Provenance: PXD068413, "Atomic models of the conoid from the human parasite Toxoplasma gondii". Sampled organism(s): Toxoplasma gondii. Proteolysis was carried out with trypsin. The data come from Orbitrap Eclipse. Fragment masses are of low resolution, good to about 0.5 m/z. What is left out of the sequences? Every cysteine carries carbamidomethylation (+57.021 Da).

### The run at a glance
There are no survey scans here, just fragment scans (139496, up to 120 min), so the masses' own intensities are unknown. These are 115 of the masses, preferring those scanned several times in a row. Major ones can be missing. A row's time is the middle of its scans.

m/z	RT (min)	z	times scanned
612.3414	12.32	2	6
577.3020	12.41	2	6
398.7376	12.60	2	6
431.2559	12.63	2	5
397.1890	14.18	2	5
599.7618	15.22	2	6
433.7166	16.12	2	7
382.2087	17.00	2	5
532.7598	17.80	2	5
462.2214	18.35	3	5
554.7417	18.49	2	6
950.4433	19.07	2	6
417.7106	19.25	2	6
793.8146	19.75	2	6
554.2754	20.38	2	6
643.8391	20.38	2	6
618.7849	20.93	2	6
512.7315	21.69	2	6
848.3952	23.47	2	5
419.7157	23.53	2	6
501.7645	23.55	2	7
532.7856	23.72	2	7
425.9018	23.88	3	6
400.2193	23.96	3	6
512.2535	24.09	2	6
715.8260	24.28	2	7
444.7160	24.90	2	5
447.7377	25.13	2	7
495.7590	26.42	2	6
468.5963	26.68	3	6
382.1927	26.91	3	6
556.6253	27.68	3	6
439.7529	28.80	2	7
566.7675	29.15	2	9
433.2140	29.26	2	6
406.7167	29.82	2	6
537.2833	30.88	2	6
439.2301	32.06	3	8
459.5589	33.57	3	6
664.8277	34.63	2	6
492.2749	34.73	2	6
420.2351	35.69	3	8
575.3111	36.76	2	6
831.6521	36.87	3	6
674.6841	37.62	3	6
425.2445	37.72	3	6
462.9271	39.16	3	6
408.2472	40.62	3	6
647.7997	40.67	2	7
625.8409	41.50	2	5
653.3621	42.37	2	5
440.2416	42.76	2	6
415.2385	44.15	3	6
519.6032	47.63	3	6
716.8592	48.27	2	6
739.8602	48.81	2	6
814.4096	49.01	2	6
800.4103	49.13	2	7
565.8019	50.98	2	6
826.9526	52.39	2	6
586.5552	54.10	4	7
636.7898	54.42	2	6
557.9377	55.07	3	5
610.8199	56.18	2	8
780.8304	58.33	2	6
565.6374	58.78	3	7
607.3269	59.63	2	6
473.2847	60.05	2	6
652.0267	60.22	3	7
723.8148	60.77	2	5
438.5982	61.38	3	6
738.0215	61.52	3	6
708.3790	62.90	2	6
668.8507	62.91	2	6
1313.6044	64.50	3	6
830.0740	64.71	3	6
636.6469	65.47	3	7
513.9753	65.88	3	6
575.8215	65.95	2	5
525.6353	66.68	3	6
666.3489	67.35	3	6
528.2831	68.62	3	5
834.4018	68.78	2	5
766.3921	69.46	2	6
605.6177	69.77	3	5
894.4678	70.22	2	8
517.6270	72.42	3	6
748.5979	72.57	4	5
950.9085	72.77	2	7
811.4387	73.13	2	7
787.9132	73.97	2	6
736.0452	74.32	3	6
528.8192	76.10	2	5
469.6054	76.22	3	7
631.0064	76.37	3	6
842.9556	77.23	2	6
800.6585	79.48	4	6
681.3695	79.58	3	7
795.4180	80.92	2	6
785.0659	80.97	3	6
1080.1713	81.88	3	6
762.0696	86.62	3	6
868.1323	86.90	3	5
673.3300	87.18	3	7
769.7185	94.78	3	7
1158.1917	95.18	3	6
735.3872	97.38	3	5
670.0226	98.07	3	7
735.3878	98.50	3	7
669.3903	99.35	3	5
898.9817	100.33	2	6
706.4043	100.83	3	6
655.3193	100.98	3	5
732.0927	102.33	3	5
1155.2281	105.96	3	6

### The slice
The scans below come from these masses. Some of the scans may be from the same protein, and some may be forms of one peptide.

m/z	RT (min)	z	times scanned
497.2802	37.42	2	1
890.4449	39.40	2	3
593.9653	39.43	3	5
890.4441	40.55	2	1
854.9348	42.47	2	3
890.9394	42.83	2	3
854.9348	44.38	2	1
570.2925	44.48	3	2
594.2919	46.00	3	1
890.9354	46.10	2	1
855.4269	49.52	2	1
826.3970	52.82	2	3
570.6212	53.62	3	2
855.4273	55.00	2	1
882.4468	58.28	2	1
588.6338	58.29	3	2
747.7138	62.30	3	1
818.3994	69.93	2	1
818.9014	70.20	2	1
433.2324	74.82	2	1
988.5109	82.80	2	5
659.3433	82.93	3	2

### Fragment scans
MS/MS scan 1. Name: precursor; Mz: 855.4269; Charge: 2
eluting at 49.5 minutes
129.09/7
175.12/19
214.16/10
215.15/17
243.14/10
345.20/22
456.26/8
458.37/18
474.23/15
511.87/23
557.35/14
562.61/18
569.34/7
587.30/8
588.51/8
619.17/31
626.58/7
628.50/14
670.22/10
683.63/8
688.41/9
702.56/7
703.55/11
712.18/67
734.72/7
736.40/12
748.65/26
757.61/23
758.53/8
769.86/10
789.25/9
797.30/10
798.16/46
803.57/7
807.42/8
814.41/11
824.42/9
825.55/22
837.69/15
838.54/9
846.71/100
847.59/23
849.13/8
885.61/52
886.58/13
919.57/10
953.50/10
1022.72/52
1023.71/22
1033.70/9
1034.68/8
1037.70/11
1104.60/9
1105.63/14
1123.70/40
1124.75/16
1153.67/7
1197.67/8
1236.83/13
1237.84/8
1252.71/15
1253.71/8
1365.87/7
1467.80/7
Fragment annotation: y1 175.12, y4 458.37, y5 557.35, y6 628.50, y7 757.61, y8 885.61, y9 1022.72, y9++ 511.87, y10 1123.70, y10++ 562.61, y11 1236.83, y11++ 619.17, y13++ 712.18, y14++ 769.86, y15++ 798.16, b5 474.23, b6 587.30, b7 688.41, b8 825.55, b9 953.50, b11 1153.67, b12 1252.71, y10-H2O 1105.63, b5-H2O 456.26, b6-H2O 569.34, b7-H2O 670.22, b8-H2O 807.42, b4 or y3 345.20, precursor-H2O++ 846.71, y7 M+1 758.53, y8 M+1 886.58, y9 M+1 1023.71, y10 M+1 1124.75, y11 M+1 1237.84, b12 M+1 1253.71
Rank 1: N(+0.98)GDGELTHQEAVLAVR (prob. 98%)

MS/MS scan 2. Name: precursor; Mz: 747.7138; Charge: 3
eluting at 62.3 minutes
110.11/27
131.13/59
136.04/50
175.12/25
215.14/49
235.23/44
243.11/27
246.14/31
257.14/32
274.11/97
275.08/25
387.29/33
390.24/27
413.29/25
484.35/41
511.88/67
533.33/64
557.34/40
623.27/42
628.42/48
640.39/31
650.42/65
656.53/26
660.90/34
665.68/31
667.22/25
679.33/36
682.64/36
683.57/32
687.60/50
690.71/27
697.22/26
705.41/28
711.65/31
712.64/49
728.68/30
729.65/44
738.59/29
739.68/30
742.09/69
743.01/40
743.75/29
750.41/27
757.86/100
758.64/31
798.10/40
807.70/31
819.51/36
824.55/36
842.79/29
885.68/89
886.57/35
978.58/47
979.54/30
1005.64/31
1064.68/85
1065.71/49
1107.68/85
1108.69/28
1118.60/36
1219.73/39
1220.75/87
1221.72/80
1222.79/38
Against scan 1, this peptide measures about 531.28 Da heavier. Recurring here: that scan's y1, y5, y6, y8 and y15++. Shifted by that mass: scan 1's b6 to 1118.60 (b10 here).
Fragment annotation: y1 175.12, y2 274.11, y5 557.34, y6 628.42, y8 885.68, y11+++ 413.29, y15++ 798.10, y19++ 1064.68, b7 819.51, b10 1118.60, b14++ 807.70, b15++ 842.79, b2-H2O 243.11, precursor-H2O+++ 742.09, imm H 110.11, y8 M+1 886.57
Rank 1: LFDRN(+0.98)GDGELTHQEAVLAVR (prob. 90%)

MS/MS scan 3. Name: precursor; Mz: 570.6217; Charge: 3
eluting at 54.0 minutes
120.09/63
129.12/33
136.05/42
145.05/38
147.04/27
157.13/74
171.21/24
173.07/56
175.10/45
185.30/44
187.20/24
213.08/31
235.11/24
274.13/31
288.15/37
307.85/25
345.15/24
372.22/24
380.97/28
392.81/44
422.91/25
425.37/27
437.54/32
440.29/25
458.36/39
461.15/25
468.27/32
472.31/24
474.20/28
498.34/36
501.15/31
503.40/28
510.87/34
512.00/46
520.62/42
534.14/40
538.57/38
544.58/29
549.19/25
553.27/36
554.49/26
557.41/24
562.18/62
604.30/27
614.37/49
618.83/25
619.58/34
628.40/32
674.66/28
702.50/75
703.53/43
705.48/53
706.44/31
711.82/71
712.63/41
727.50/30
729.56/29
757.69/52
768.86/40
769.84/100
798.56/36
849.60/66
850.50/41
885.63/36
The same neutral mass as scan 1, at another charge, but 4 min later. Recurring here: scan 1's y5, y6, y7, y8, y9++, y11++, y13++ and y14++.
Fragment annotation: y1 175.10, y2 274.13, y4 458.36, y5 557.41, y6 628.40, y7 757.69, y8 885.63, y9++ 512.00, y11++ 618.83, y13++ 711.82, y14++ 769.84, b2 173.07, b3 288.15, b5 474.20, y1-H2O 157.13, y4-H2O 440.29, a2 145.05, y3 or b4 345.15
Rank 1: N(+0.98)GDGELTHQEAVLAVR (prob. 95%)

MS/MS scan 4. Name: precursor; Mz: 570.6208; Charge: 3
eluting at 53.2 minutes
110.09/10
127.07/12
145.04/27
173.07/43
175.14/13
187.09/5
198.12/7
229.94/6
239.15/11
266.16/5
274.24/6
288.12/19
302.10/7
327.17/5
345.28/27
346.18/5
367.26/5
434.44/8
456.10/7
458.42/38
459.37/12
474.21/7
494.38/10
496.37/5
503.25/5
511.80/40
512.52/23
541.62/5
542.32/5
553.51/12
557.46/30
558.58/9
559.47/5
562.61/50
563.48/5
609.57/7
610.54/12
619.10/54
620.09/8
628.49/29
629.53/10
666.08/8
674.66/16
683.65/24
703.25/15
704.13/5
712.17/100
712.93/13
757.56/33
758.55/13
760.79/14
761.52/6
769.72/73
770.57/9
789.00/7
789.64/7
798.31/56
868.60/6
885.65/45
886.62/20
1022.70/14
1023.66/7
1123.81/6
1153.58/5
Same neutral mass as scan 1, in a different charge state, but 4 min later. Shared peaks include scan 1's y9, y9++, y10, y10++, y11++, y13++, y14++ and y15++.
Fragment annotation: y1 175.14, y2 274.24, y3 345.28, y4 458.42, y4++ 229.94, y5 557.46, y6 628.49, y7 757.56, y8 885.65, y9 1022.70, y9++ 511.80, y10 1123.81, y10++ 562.61, y11++ 619.10, y13++ 712.17, y14++ 769.72, y15++ 798.31, b2 173.07, b3 288.12, b5 474.21, b11 1153.58, y8-NH3 868.60, y8-H2O++ 434.44, y10-H2O++ 553.51, y15-H2O++ 789.00, b4-H2O 327.17, a2 145.04, y12-H2O++ or b13-H2O++ 674.66, y12++ or b13++ 683.65, imm H 110.09, y4 M+1 459.37, y5 M+1 558.58, y6 M+1 629.53, y7 M+1 758.55, y8 M+1 886.62, y9 M+1 1023.66
Rank 1: N(+0.98)GDGELTHQEAVLAVR (prob. 95%)

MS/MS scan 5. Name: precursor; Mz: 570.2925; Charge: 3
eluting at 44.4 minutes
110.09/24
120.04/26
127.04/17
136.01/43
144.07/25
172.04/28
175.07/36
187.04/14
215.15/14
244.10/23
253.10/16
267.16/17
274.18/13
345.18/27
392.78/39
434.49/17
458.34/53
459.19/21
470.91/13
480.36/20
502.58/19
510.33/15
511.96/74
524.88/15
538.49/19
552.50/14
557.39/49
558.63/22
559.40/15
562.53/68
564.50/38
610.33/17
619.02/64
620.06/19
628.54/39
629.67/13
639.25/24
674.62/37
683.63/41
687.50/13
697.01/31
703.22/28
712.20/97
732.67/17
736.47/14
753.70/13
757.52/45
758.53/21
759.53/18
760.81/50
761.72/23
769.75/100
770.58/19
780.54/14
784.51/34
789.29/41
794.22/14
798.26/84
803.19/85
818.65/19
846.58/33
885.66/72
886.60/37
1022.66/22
Against scan 1, the neutral mass is about 0.98 Da lighter. The peaks in common include scan 1's y8, y9, y9++, y10++, y11++, y13++, y14++ and y15++.
Fragment annotation: y1 175.07, y2 274.18, y3 345.18, y4 458.34, y5 557.39, y6 628.54, y7 757.52, y8 885.66, y9 1022.66, y9++ 511.96, y10++ 562.53, y11++ 619.02, y12++ 683.63, y13++ 712.20, y14++ 769.75, y15++ 798.26, b2 172.04, b7 687.50, a2 or b3++ 144.07, precursor-H2O+++ 564.50, imm H 110.09, y4 M+1 459.19, y6 M+1 629.67, y7 M+1 758.53, y8 M+1 886.60
Rank 1: NGDGELTHQEAVLAVR (prob. 99%)

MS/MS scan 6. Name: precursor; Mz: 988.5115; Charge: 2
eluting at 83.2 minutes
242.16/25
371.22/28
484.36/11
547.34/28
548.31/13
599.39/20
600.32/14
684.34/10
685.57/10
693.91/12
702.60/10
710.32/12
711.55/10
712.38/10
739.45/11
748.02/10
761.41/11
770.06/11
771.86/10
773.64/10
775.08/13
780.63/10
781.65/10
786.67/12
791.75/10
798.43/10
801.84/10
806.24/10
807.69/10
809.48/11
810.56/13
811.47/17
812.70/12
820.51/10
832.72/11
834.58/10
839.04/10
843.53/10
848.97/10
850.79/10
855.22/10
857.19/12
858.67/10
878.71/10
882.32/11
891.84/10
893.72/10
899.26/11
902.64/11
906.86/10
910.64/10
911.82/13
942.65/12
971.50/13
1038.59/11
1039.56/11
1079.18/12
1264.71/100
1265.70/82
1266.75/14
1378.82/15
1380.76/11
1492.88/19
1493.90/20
Fragment annotation: y4 547.34, y5 710.32, y6 811.47, y8 1038.59, y10 1264.71, y12 1492.88, b2 242.16, b3 371.22, b4 484.36, b5 599.39, b7 809.48, a6 684.34, y4 M+1 548.31, y10 M+1 1265.70, y12 M+1 1493.90
Rank 1: IQELDLPEQVTYPQFR (prob. 99%)

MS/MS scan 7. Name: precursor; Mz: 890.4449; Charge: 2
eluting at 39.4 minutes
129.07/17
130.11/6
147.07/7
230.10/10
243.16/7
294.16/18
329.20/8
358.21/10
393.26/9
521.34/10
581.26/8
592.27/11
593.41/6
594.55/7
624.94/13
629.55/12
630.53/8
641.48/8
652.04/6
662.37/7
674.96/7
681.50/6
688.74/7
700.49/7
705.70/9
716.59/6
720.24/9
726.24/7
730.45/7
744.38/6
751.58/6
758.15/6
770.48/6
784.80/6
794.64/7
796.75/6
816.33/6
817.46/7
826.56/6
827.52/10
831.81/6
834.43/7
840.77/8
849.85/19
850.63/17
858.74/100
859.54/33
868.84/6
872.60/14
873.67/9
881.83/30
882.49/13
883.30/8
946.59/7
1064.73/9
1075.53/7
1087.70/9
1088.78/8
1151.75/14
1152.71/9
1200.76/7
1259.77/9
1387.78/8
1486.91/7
Fragment annotation: y1 147.07, y2 294.16, y3 393.26, y4 521.34, y5 592.27, y6 705.70, y7 834.43, y9 1064.73, y10 1151.75, y15++ 826.56, b2 243.16, b3 358.21, b6 629.55, b7 716.59, b10 1075.53, b12 1259.77, b13 1387.78, b14 1486.91, y1-H2O 129.07, precursor-H2O++ 881.83, y10 M+1 1152.71
Rank 1: KNDGTISTEELAQVM(+15.99)K (prob. 99%)

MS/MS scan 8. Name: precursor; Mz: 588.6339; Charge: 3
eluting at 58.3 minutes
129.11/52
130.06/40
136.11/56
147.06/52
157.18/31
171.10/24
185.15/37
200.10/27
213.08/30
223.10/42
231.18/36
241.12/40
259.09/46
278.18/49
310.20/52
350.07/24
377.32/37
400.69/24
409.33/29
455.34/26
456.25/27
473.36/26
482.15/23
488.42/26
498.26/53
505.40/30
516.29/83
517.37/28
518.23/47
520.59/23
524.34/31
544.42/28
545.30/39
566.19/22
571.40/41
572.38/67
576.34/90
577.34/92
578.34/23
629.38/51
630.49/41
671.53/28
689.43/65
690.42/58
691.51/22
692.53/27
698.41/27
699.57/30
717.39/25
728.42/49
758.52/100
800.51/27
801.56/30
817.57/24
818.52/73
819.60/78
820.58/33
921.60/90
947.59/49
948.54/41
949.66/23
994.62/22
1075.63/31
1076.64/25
Relative to scan 7, this peptide measures about 16.00 Da lighter. Shared peaks include that scan's b6 and y1. Shifted by that mass: that scan's y2 to 278.18, y3 to 377.32, y4 to 505.40, y5 to 576.34, y6 to 689.43.
Fragment annotation: y1 147.06, y2 278.18, y3 377.32, y4 505.40, y5 576.34, y6 689.43, y7 818.52, y8 947.59, b5 516.29, b6 629.38, b8 817.57, b8++ 409.33, y1-H2O 129.11, b5-H2O 498.26, b7-H2O 698.41, y7-H2O or b15-H2O++ 800.51, b5 M+1 517.37
Rank 1: KNDGTISTEELAQVMK (prob. 99%)

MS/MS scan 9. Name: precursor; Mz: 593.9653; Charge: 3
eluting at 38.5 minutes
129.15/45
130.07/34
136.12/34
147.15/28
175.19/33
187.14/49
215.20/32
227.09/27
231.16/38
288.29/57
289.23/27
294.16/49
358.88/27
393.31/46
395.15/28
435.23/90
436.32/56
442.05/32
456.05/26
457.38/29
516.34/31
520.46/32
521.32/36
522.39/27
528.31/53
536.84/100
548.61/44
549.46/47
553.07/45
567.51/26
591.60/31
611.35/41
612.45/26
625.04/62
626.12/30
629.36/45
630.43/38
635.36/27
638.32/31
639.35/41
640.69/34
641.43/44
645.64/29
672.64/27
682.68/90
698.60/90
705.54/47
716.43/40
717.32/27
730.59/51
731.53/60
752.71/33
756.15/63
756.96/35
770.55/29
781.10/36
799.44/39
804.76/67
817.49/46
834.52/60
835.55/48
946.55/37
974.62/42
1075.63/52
Same neutral mass as scan 7, at another charge. Recurring here: that scan's b7, b10, y1, y2, y3, y4, y6 and y7.
Fragment annotation: y1 147.15, y2 294.16, y3 393.31, y4 521.32, y6 705.54, y7 834.52, b5 516.34, b6 629.36, b7 716.43, b7++ 358.88, b9 946.55, b10 1075.63, y1-H2O 129.15, y10-H2O++ 567.51, b6-H2O 611.35, a2 215.20, b8 or b15++ 817.49
Rank 1: KNDGTISTEELAQVM(+15.99)K (prob. 99%)

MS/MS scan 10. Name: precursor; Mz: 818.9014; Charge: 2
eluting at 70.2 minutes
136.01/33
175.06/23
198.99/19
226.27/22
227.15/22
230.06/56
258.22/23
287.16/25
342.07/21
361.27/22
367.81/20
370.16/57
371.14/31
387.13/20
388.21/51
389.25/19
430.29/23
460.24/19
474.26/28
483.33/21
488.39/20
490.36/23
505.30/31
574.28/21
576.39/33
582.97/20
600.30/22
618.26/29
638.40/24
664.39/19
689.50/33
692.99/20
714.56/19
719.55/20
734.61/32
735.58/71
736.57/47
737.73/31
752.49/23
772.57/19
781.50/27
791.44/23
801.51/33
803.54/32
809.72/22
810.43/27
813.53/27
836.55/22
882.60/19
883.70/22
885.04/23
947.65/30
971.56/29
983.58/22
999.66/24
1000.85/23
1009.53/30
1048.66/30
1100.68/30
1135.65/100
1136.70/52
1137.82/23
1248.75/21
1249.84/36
Fragment annotation: y4 505.30, y5 576.39, y6 689.50, y8 947.65, y9 1048.66, y10 1135.65, y11 1248.75, b2 230.06, b3 287.16, b4 388.21, y4-NH3 488.39, b4-H2O 370.16, b5-H2O 483.33, precursor-H2O++ 809.72, y10 M+1 1136.70
Rank 1: NDGTISTEELAQVMK via the M+1 peak (prob. 99%)

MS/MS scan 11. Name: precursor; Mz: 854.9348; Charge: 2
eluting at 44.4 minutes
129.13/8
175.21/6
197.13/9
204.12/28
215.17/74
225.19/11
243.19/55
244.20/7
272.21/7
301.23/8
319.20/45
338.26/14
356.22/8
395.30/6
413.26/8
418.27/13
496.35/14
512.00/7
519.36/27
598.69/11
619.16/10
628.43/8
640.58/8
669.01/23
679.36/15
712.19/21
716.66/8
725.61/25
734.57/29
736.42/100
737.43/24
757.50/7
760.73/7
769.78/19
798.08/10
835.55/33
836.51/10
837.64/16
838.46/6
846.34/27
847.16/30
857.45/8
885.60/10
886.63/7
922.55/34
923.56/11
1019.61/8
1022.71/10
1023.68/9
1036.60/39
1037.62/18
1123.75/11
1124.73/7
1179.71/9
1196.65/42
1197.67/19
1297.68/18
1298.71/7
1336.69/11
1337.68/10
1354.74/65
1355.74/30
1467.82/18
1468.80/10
Same neutral mass as scan 5, at another charge and at about the same time. The peaks in common include scan 5's y7, y8, y9, y9++, y11++, y13++, y14++ and y15++.
Fragment annotation: y1 175.21, y6 628.43, y7 757.50, y8 885.60, y9 1022.71, y9++ 512.00, y10 1123.75, y11++ 619.16, y13++ 712.19, y14++ 769.78, y15++ 798.08, a13 1336.69, y8 M+1 886.63, y10 M+1 1124.73
Rank 1: NGDGELTHQEAVLAVR (prob. 90%)

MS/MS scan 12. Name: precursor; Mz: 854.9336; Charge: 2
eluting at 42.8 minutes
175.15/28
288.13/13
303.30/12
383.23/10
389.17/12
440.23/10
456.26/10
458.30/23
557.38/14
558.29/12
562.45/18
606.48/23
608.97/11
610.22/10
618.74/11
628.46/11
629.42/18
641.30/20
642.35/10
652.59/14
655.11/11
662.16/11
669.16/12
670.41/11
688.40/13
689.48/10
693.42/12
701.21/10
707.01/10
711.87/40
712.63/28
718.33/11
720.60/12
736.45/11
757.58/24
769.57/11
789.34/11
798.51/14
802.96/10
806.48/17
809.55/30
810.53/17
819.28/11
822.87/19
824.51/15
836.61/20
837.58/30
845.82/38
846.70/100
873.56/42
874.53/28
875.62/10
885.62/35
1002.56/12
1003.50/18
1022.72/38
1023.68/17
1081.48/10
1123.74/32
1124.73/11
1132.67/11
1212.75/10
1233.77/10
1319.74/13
Same precursor as scan 11, but 2 min earlier. The peaks in common include that scan's y1, y6, y7, y8, y9, y10, y13++ and y14++.
Fragment annotation: y1 175.15, y4 458.30, y5 557.38, y6 628.46, y7 757.58, y8 885.62, y9 1022.72, y10 1123.74, y10++ 562.45, y13++ 711.87, y14++ 769.57, b8 824.51, b10 1081.48, b5-NH3 456.26, b7-NH3 670.41, b8-H2O 806.48, precursor-H2O++ 845.82, y9 M+1 1023.68, y10 M+1 1124.73
Rank 1: NGDGELTHQEAVLAVR (prob. 99%)

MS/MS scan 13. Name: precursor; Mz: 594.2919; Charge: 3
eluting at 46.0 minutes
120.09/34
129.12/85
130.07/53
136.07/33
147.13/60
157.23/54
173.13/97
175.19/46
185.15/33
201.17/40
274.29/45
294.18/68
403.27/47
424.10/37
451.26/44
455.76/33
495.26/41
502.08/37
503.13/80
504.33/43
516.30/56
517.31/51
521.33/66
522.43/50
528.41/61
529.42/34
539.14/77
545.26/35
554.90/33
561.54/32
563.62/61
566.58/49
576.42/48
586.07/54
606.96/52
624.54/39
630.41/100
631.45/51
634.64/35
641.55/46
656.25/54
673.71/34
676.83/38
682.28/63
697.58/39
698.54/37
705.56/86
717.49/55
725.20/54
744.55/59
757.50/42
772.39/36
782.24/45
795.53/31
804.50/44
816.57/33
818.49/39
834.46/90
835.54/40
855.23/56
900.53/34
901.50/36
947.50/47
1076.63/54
Relative to scan 7, the neutral mass is about 0.98 Da heavier. The peaks in common include scan 7's y1, y2, y4, y6 and y7.
Fragment annotation: y1 147.13, y2 294.18, y4 521.33, y6 705.56, y7 834.46, y10++ 576.42, b6 630.41, b7 717.49, b9 947.50, b10 1076.63, b10++ 539.14, b14++ 744.55, b6 M+1 631.45, y7 M+1 835.54
Rank 1: KN(+0.98)DGTISTEELAQVM(+15.99)K (prob. 90%)

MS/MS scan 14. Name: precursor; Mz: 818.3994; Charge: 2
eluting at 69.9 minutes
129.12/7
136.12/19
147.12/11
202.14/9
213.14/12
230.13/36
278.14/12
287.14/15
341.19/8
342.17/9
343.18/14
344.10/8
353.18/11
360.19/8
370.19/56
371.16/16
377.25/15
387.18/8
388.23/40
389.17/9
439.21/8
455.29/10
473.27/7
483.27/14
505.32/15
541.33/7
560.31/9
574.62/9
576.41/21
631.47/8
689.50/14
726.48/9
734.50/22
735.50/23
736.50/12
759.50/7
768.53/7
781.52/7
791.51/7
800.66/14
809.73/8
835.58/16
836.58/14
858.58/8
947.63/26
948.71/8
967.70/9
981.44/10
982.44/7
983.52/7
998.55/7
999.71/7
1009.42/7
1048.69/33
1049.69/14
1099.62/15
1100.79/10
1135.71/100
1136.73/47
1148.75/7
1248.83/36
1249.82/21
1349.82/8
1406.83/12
Against scan 8, the neutral mass is about 128.10 Da lighter. The peaks in common include scan 8's y1, y2, y3, y4 and y5. Moved by the same mass: that scan's b5 to 388.23 (b4 here).
Fragment annotation: y1 147.12, y2 278.14, y3 377.25, y4 505.32, y5 576.41, y9 1048.69, y10 1135.71, y11 1248.83, y12 1349.82, y13 1406.83, b2 230.13, b3 287.14, b4 388.23, y1-H2O 129.12, b2-NH3 213.14, b4-H2O 370.19, b5-H2O 483.27, a2 202.14, a5 473.27, a6 560.31, y6 or b7 689.50, y8 or b9 947.63, precursor-H2O++ 809.73, b4 M+1 389.17, y9 M+1 1049.69, y10 M+1 1136.73, y11 M+1 1249.82
Rank 1: NDGTISTEELAQVMK (prob. 99%)

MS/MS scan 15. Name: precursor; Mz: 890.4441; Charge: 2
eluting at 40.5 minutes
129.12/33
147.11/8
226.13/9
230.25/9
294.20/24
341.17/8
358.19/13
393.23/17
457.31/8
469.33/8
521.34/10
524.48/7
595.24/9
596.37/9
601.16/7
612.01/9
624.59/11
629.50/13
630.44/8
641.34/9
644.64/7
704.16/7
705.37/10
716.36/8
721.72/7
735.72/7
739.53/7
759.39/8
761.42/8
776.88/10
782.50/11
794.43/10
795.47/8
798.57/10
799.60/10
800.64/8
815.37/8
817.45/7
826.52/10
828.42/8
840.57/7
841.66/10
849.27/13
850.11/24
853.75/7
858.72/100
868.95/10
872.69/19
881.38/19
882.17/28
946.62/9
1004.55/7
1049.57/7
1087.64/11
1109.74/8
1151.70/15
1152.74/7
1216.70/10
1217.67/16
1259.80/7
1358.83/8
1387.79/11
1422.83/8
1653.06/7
Same neutral mass as scan 9, at another charge, but 2 min later. Shared peaks include scan 9's b6, b7, b9, y1, y2, y3, y4 and y6.
Fragment annotation: y1 147.11, y2 294.20, y3 393.23, y4 521.34, y6 705.37, y10 1151.70, y13 1422.83, y15++ 826.52, b3 358.19, b6 629.50, b7 716.36, b9 946.62, b12 1259.80, b13 1387.79, y1-H2O 129.12, b2-NH3 226.13, b3-NH3 341.17, b8-H2O 799.60, precursor-H2O++ 881.38, y10 M+1 1152.74
Rank 1: KNDGTISTEELAQVM(+15.99)K (prob. 99%)

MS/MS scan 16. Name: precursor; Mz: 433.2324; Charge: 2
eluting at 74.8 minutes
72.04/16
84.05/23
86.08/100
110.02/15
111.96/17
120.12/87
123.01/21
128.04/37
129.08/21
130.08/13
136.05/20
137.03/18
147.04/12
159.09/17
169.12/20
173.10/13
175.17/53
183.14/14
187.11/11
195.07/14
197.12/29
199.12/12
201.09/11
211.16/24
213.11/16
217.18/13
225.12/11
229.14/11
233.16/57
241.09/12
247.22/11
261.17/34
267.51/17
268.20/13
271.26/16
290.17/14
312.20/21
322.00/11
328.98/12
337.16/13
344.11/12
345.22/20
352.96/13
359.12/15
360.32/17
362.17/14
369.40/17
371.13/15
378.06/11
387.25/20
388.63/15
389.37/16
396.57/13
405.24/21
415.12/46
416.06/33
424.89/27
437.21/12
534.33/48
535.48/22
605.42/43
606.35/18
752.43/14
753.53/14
Fragment annotation: y1 175.17, y2 290.17, y3 437.21, y4 534.33, y5 605.42, y6 752.43, b2 261.17, a2 233.16, imm F 120.12, y4 M+1 535.48, y5 M+1 606.35
Rank 1: LFAPFDR (prob. 99%)

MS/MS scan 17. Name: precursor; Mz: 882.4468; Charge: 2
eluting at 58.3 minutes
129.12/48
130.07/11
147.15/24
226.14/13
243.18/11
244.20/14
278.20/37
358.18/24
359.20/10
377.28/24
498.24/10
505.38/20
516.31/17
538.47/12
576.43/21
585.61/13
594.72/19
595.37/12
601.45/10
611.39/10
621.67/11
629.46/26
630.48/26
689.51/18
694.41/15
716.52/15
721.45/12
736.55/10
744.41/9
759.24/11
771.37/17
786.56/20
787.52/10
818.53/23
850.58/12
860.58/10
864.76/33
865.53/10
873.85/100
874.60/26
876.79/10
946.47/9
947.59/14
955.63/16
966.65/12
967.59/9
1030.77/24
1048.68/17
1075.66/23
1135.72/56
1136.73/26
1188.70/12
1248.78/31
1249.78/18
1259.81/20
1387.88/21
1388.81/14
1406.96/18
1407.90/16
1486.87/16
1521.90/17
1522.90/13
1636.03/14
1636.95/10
Same neutral mass as scan 8, in a different charge state and at about the same time. Recurring here: that scan's y1, y2, y3, y4, y5, y6, y7 and y8.
Fragment annotation: y1 147.15, y2 278.20, y3 377.28, y4 505.38, y5 576.43, y6 689.51, y7 818.53, y8 947.59, y9 1048.68, y10 1135.72, y11 1248.78, y13 1406.96, y14 1521.90, y15 1636.03, b2 243.18, b3 358.18, b5 516.31, b6 629.46, b7 716.52, b9 946.47, b10 1075.66, b10++ 538.47, b11 1188.70, b12 1259.81, b13 1387.88, b14 1486.87, y1-H2O 129.12, b2-NH3 226.14, b5-H2O 498.24, b6-H2O 611.39, a6 601.45, precursor-H2O++ 873.85, y10 M+1 1136.73, y11 M+1 1249.78, b13 M+1 1388.81, y13 M+1 1407.90, y14 M+1 1522.90, y15 M+1 1636.95
Rank 1: KNDGTISTEELAQVMK (prob. 99%)

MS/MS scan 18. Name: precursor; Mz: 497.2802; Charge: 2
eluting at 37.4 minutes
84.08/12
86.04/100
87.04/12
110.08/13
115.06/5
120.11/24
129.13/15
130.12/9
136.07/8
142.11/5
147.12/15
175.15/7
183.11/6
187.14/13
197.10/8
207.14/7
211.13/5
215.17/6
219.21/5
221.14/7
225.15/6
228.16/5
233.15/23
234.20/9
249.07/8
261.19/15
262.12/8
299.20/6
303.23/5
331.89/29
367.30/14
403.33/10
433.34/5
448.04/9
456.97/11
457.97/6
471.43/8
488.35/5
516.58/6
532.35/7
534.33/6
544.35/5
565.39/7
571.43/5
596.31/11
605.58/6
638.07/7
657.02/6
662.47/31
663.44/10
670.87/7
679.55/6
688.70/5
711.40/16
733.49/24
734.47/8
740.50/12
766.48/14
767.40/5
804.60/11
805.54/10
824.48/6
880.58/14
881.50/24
Compared with scan 16, this peptide measures about 128.10 Da heavier. Shared peaks include that scan's b2. Shifted by that mass: scan 16's y1 to 303.23 (y2 here), y3 to 565.39 (y4 here), y4 to 662.47 (y5 here), y5 to 733.49 (y6 here), y6 to 880.58 (y7 here).
Fragment annotation: y1 147.12, y2 303.23, y4 565.39, y5 662.47, y5++ 331.89, y6 733.49, y6++ 367.30, y7 880.58, b2 261.19, y1-H2O 129.13, a2 233.15, precursor-H2O++ 488.35, imm F 120.11, y5 M+1 663.44, y6 M+1 734.47
Rank 1: LFAPFDRK (prob. 99%)

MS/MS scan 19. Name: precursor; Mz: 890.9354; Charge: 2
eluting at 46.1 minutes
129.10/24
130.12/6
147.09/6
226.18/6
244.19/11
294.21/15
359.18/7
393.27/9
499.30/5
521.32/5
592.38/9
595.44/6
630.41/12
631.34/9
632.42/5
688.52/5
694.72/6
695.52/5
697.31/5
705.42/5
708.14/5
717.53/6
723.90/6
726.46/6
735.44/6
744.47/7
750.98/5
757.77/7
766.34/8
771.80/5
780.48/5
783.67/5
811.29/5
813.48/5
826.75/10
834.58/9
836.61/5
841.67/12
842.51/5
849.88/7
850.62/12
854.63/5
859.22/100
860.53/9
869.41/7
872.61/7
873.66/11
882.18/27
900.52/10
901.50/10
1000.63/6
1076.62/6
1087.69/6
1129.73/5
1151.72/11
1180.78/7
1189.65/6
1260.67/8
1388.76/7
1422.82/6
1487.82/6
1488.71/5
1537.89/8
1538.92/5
The same neutral mass as scan 13, in a different charge state and at about the same time. Recurring here: that scan's b7, b10, b14++, y1, y2, y4, y6 and y7.
Fragment annotation: y1 147.09, y2 294.21, y3 393.27, y4 521.32, y5 592.38, y6 705.42, y7 834.58, y10 1151.72, y13 1422.82, y14 1537.89, b2 244.19, b3 359.18, b6 630.41, b7 717.53, b10 1076.62, b11 1189.65, b12 1260.67, b13 1388.76, b14 1487.82, b14++ 744.47, y1-H2O 129.10, y6-NH3 688.52, b2-H2O 226.18, b5-H2O 499.30, precursor-H2O++ 882.18, b14 M+1 1488.71, y14 M+1 1538.92
Rank 1: KN(+0.98)DGTISTEELAQVM(+15.99)K (prob. 98%)

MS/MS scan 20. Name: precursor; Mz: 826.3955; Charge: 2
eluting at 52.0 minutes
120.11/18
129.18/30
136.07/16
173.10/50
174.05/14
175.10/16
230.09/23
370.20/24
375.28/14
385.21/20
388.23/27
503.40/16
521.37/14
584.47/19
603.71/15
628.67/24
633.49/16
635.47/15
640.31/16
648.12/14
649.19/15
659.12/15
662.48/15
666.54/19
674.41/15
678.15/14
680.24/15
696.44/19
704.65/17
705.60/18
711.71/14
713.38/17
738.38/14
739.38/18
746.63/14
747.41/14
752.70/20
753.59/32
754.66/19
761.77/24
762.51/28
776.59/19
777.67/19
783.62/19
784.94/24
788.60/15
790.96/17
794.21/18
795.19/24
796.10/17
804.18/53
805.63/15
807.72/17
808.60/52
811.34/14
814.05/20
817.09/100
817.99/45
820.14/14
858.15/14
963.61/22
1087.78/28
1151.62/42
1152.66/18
Compared with scan 14, this peptide measures about 15.99 Da heavier. Recurring here: that scan's b2 and b4. Moved by the same mass: scan 14's y4 to 521.37, y10 to 1151.62.
Fragment annotation: y4 521.37, y8 963.61, y10 1151.62, b2 230.09, b4 388.23, y1-H2O 129.18, y3-H2O 375.28, y4-H2O 503.40, b4-H2O 370.20, precursor-H2O++ 817.09, y10 M+1 1152.66
Rank 1: NDGTISTEELAQVM(+15.99)K (prob. 99%)

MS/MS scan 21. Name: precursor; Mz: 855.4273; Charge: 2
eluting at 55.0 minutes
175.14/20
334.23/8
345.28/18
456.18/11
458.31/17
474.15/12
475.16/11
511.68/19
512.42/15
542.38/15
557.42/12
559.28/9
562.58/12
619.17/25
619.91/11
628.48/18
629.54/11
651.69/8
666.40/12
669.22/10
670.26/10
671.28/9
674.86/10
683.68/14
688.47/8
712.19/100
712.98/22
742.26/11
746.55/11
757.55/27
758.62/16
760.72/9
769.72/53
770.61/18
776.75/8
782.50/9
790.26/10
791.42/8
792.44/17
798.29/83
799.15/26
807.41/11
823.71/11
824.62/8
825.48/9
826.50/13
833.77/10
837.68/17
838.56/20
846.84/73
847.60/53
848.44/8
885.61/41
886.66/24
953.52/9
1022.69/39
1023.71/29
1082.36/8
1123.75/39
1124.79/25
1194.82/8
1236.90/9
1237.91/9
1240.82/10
Same neutral mass as scan 4, in a different charge state, but 2 min later. Shared peaks include that scan's y8, y9, y10, y10++, y11++, y13++, y14++ and y15++.
Fragment annotation: y1 175.14, y4 458.31, y5 557.42, y6 628.48, y7 757.55, y8 885.61, y9 1022.69, y10 1123.75, y10++ 562.58, y11 1236.90, y11++ 619.17, y13++ 712.19, y14++ 769.72, y15++ 798.29, b5 474.15, b7 688.47, b8 825.48, b9 953.52, b10 1082.36, b5-H2O 456.18, b7-H2O 670.26, b8-H2O 807.41, a6 559.28, y3 or b4 345.28, y12++ or b13++ 683.68, precursor-H2O++ 846.84, y7 M+1 758.62, y8 M+1 886.66, y9 M+1 1023.71, y10 M+1 1124.79, y11 M+1 1237.91
Rank 1: N(+0.98)GDGELTHQEAVLAVR (prob. 90%)

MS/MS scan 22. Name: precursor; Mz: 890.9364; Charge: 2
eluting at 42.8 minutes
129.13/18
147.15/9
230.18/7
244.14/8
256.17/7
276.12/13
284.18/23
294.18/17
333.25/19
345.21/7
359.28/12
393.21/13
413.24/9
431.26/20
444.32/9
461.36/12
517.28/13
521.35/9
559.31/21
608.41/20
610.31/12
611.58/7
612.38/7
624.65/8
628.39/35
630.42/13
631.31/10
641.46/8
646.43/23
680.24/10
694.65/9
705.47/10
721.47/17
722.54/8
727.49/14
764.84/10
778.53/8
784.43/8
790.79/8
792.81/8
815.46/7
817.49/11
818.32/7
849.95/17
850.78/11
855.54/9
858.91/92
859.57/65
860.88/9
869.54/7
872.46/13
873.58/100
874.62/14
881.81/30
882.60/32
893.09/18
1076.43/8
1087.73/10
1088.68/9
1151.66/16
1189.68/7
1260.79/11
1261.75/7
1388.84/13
Same precursor as scan 19, but 3 min earlier. Recurring here: scan 19's b12, b13, y1, y2, y3, y4, y6 and y10.
Fragment annotation: y1 147.15, y2 294.18, y3 393.21, y4 521.35, y6 705.47, y10 1151.66, b2 244.14, b3 359.28, b5 517.28, b6 630.42, b10 1076.43, b11 1189.68, b12 1260.79, b13 1388.84, y1-H2O 129.13, y7-NH3 817.49, b6-H2O 612.38, y7-NH3 M+1 818.32, b12 M+1 1261.75
Rank 1: KN(+0.98)DGTISTEELAQVM(+15.99)K (prob. 99%)

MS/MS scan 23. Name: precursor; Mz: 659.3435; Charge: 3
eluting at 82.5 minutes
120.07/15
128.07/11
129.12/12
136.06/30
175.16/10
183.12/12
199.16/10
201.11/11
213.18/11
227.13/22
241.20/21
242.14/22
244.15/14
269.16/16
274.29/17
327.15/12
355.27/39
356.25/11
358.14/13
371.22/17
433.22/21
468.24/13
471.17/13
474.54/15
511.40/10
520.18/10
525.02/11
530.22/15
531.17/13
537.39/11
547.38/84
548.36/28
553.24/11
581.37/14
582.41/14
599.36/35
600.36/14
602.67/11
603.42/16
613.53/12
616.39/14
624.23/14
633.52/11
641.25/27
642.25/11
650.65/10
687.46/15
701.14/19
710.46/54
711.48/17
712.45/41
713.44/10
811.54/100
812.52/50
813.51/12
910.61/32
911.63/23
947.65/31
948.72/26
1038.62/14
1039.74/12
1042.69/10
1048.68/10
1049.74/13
The same neutral mass as scan 6, at another charge. Recurring here: scan 6's b2, b3, b5, y4, y5, y6 and y8.
Fragment annotation: y1 175.16, y4 547.38, y4++ 274.29, y5 710.46, y6 811.54, y7 910.61, y8 1038.62, y8++ 520.18, b2 242.14, b3 371.22, b5 599.36, b6 712.45, b5-H2O 581.37, b9-H2O++ 525.02, imm F 120.07, imm Y 136.06, y4 M+1 548.36, b5 M+1 600.36, y5 M+1 711.48, b6 M+1 713.44, y6 M+1 812.52, y7 M+1 911.63
Rank 1: IQELDLPEQVTYPQFR (prob. 99%)

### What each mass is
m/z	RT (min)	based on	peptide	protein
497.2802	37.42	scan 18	LFAPFDRK	Calmodulin (A0A125YT26)
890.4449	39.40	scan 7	KNDGTISTEELAQVM(+15.99)K	Calmodulin (A0A125YT26)
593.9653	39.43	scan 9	KNDGTISTEELAQVM(+15.99)K	Calmodulin (A0A125YT26)
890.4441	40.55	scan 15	KNDGTISTEELAQVM(+15.99)K	Calmodulin (A0A125YT26)
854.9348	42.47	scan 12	NGDGELTHQEAVLAVR	Calmodulin (A0A125YT26)
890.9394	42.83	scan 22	KN(+0.98)DGTISTEELAQVM(+15.99)K	Calmodulin (A0A125YT26)
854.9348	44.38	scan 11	NGDGELTHQEAVLAVR	Calmodulin (A0A125YT26)
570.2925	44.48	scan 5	NGDGELTHQEAVLAVR	Calmodulin (A0A125YT26)
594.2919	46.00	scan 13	KN(+0.98)DGTISTEELAQVM(+15.99)K	Calmodulin (A0A125YT26)
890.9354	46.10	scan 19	KN(+0.98)DGTISTEELAQVM(+15.99)K	Calmodulin (A0A125YT26)
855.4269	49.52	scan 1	N(+0.98)GDGELTHQEAVLAVR	Calmodulin (A0A125YT26)
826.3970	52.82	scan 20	NDGTISTEELAQVM(+15.99)K	Calmodulin (A0A125YT26)
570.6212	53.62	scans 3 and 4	N(+0.98)GDGELTHQEAVLAVR	Calmodulin (A0A125YT26)
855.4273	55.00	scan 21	N(+0.98)GDGELTHQEAVLAVR	Calmodulin (A0A125YT26)
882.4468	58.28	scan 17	KNDGTISTEELAQVMK	Calmodulin (A0A125YT26)
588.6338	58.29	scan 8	KNDGTISTEELAQVMK	Calmodulin (A0A125YT26)
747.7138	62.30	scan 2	LFDRN(+0.98)GDGELTHQEAVLAVR	Calmodulin (A0A125YT26)
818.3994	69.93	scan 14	NDGTISTEELAQVMK	Calmodulin (A0A125YT26)
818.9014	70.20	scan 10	NDGTISTEELAQVMK via the M+1 peak	Calmodulin (A0A125YT26)
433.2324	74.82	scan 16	LFAPFDR	Calmodulin (A0A125YT26)
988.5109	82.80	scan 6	IQELDLPEQVTYPQFR	Calmodulin (A0A125YT26)
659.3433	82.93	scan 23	IQELDLPEQVTYPQFR	Calmodulin (A0A125YT26)

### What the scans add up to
- Scans 1, 2, 3, 4, 5, 6, 7, 8, 9, 10, 11, 12, 13, 14, 15, 16, 17, 18, 19, 20, 21, 22 and 23: 7 peptides of Calmodulin (TGME49_305050, A0A125YT26). These scans cover residues 14-33, 41-56 and 75-97 of its 133 residues.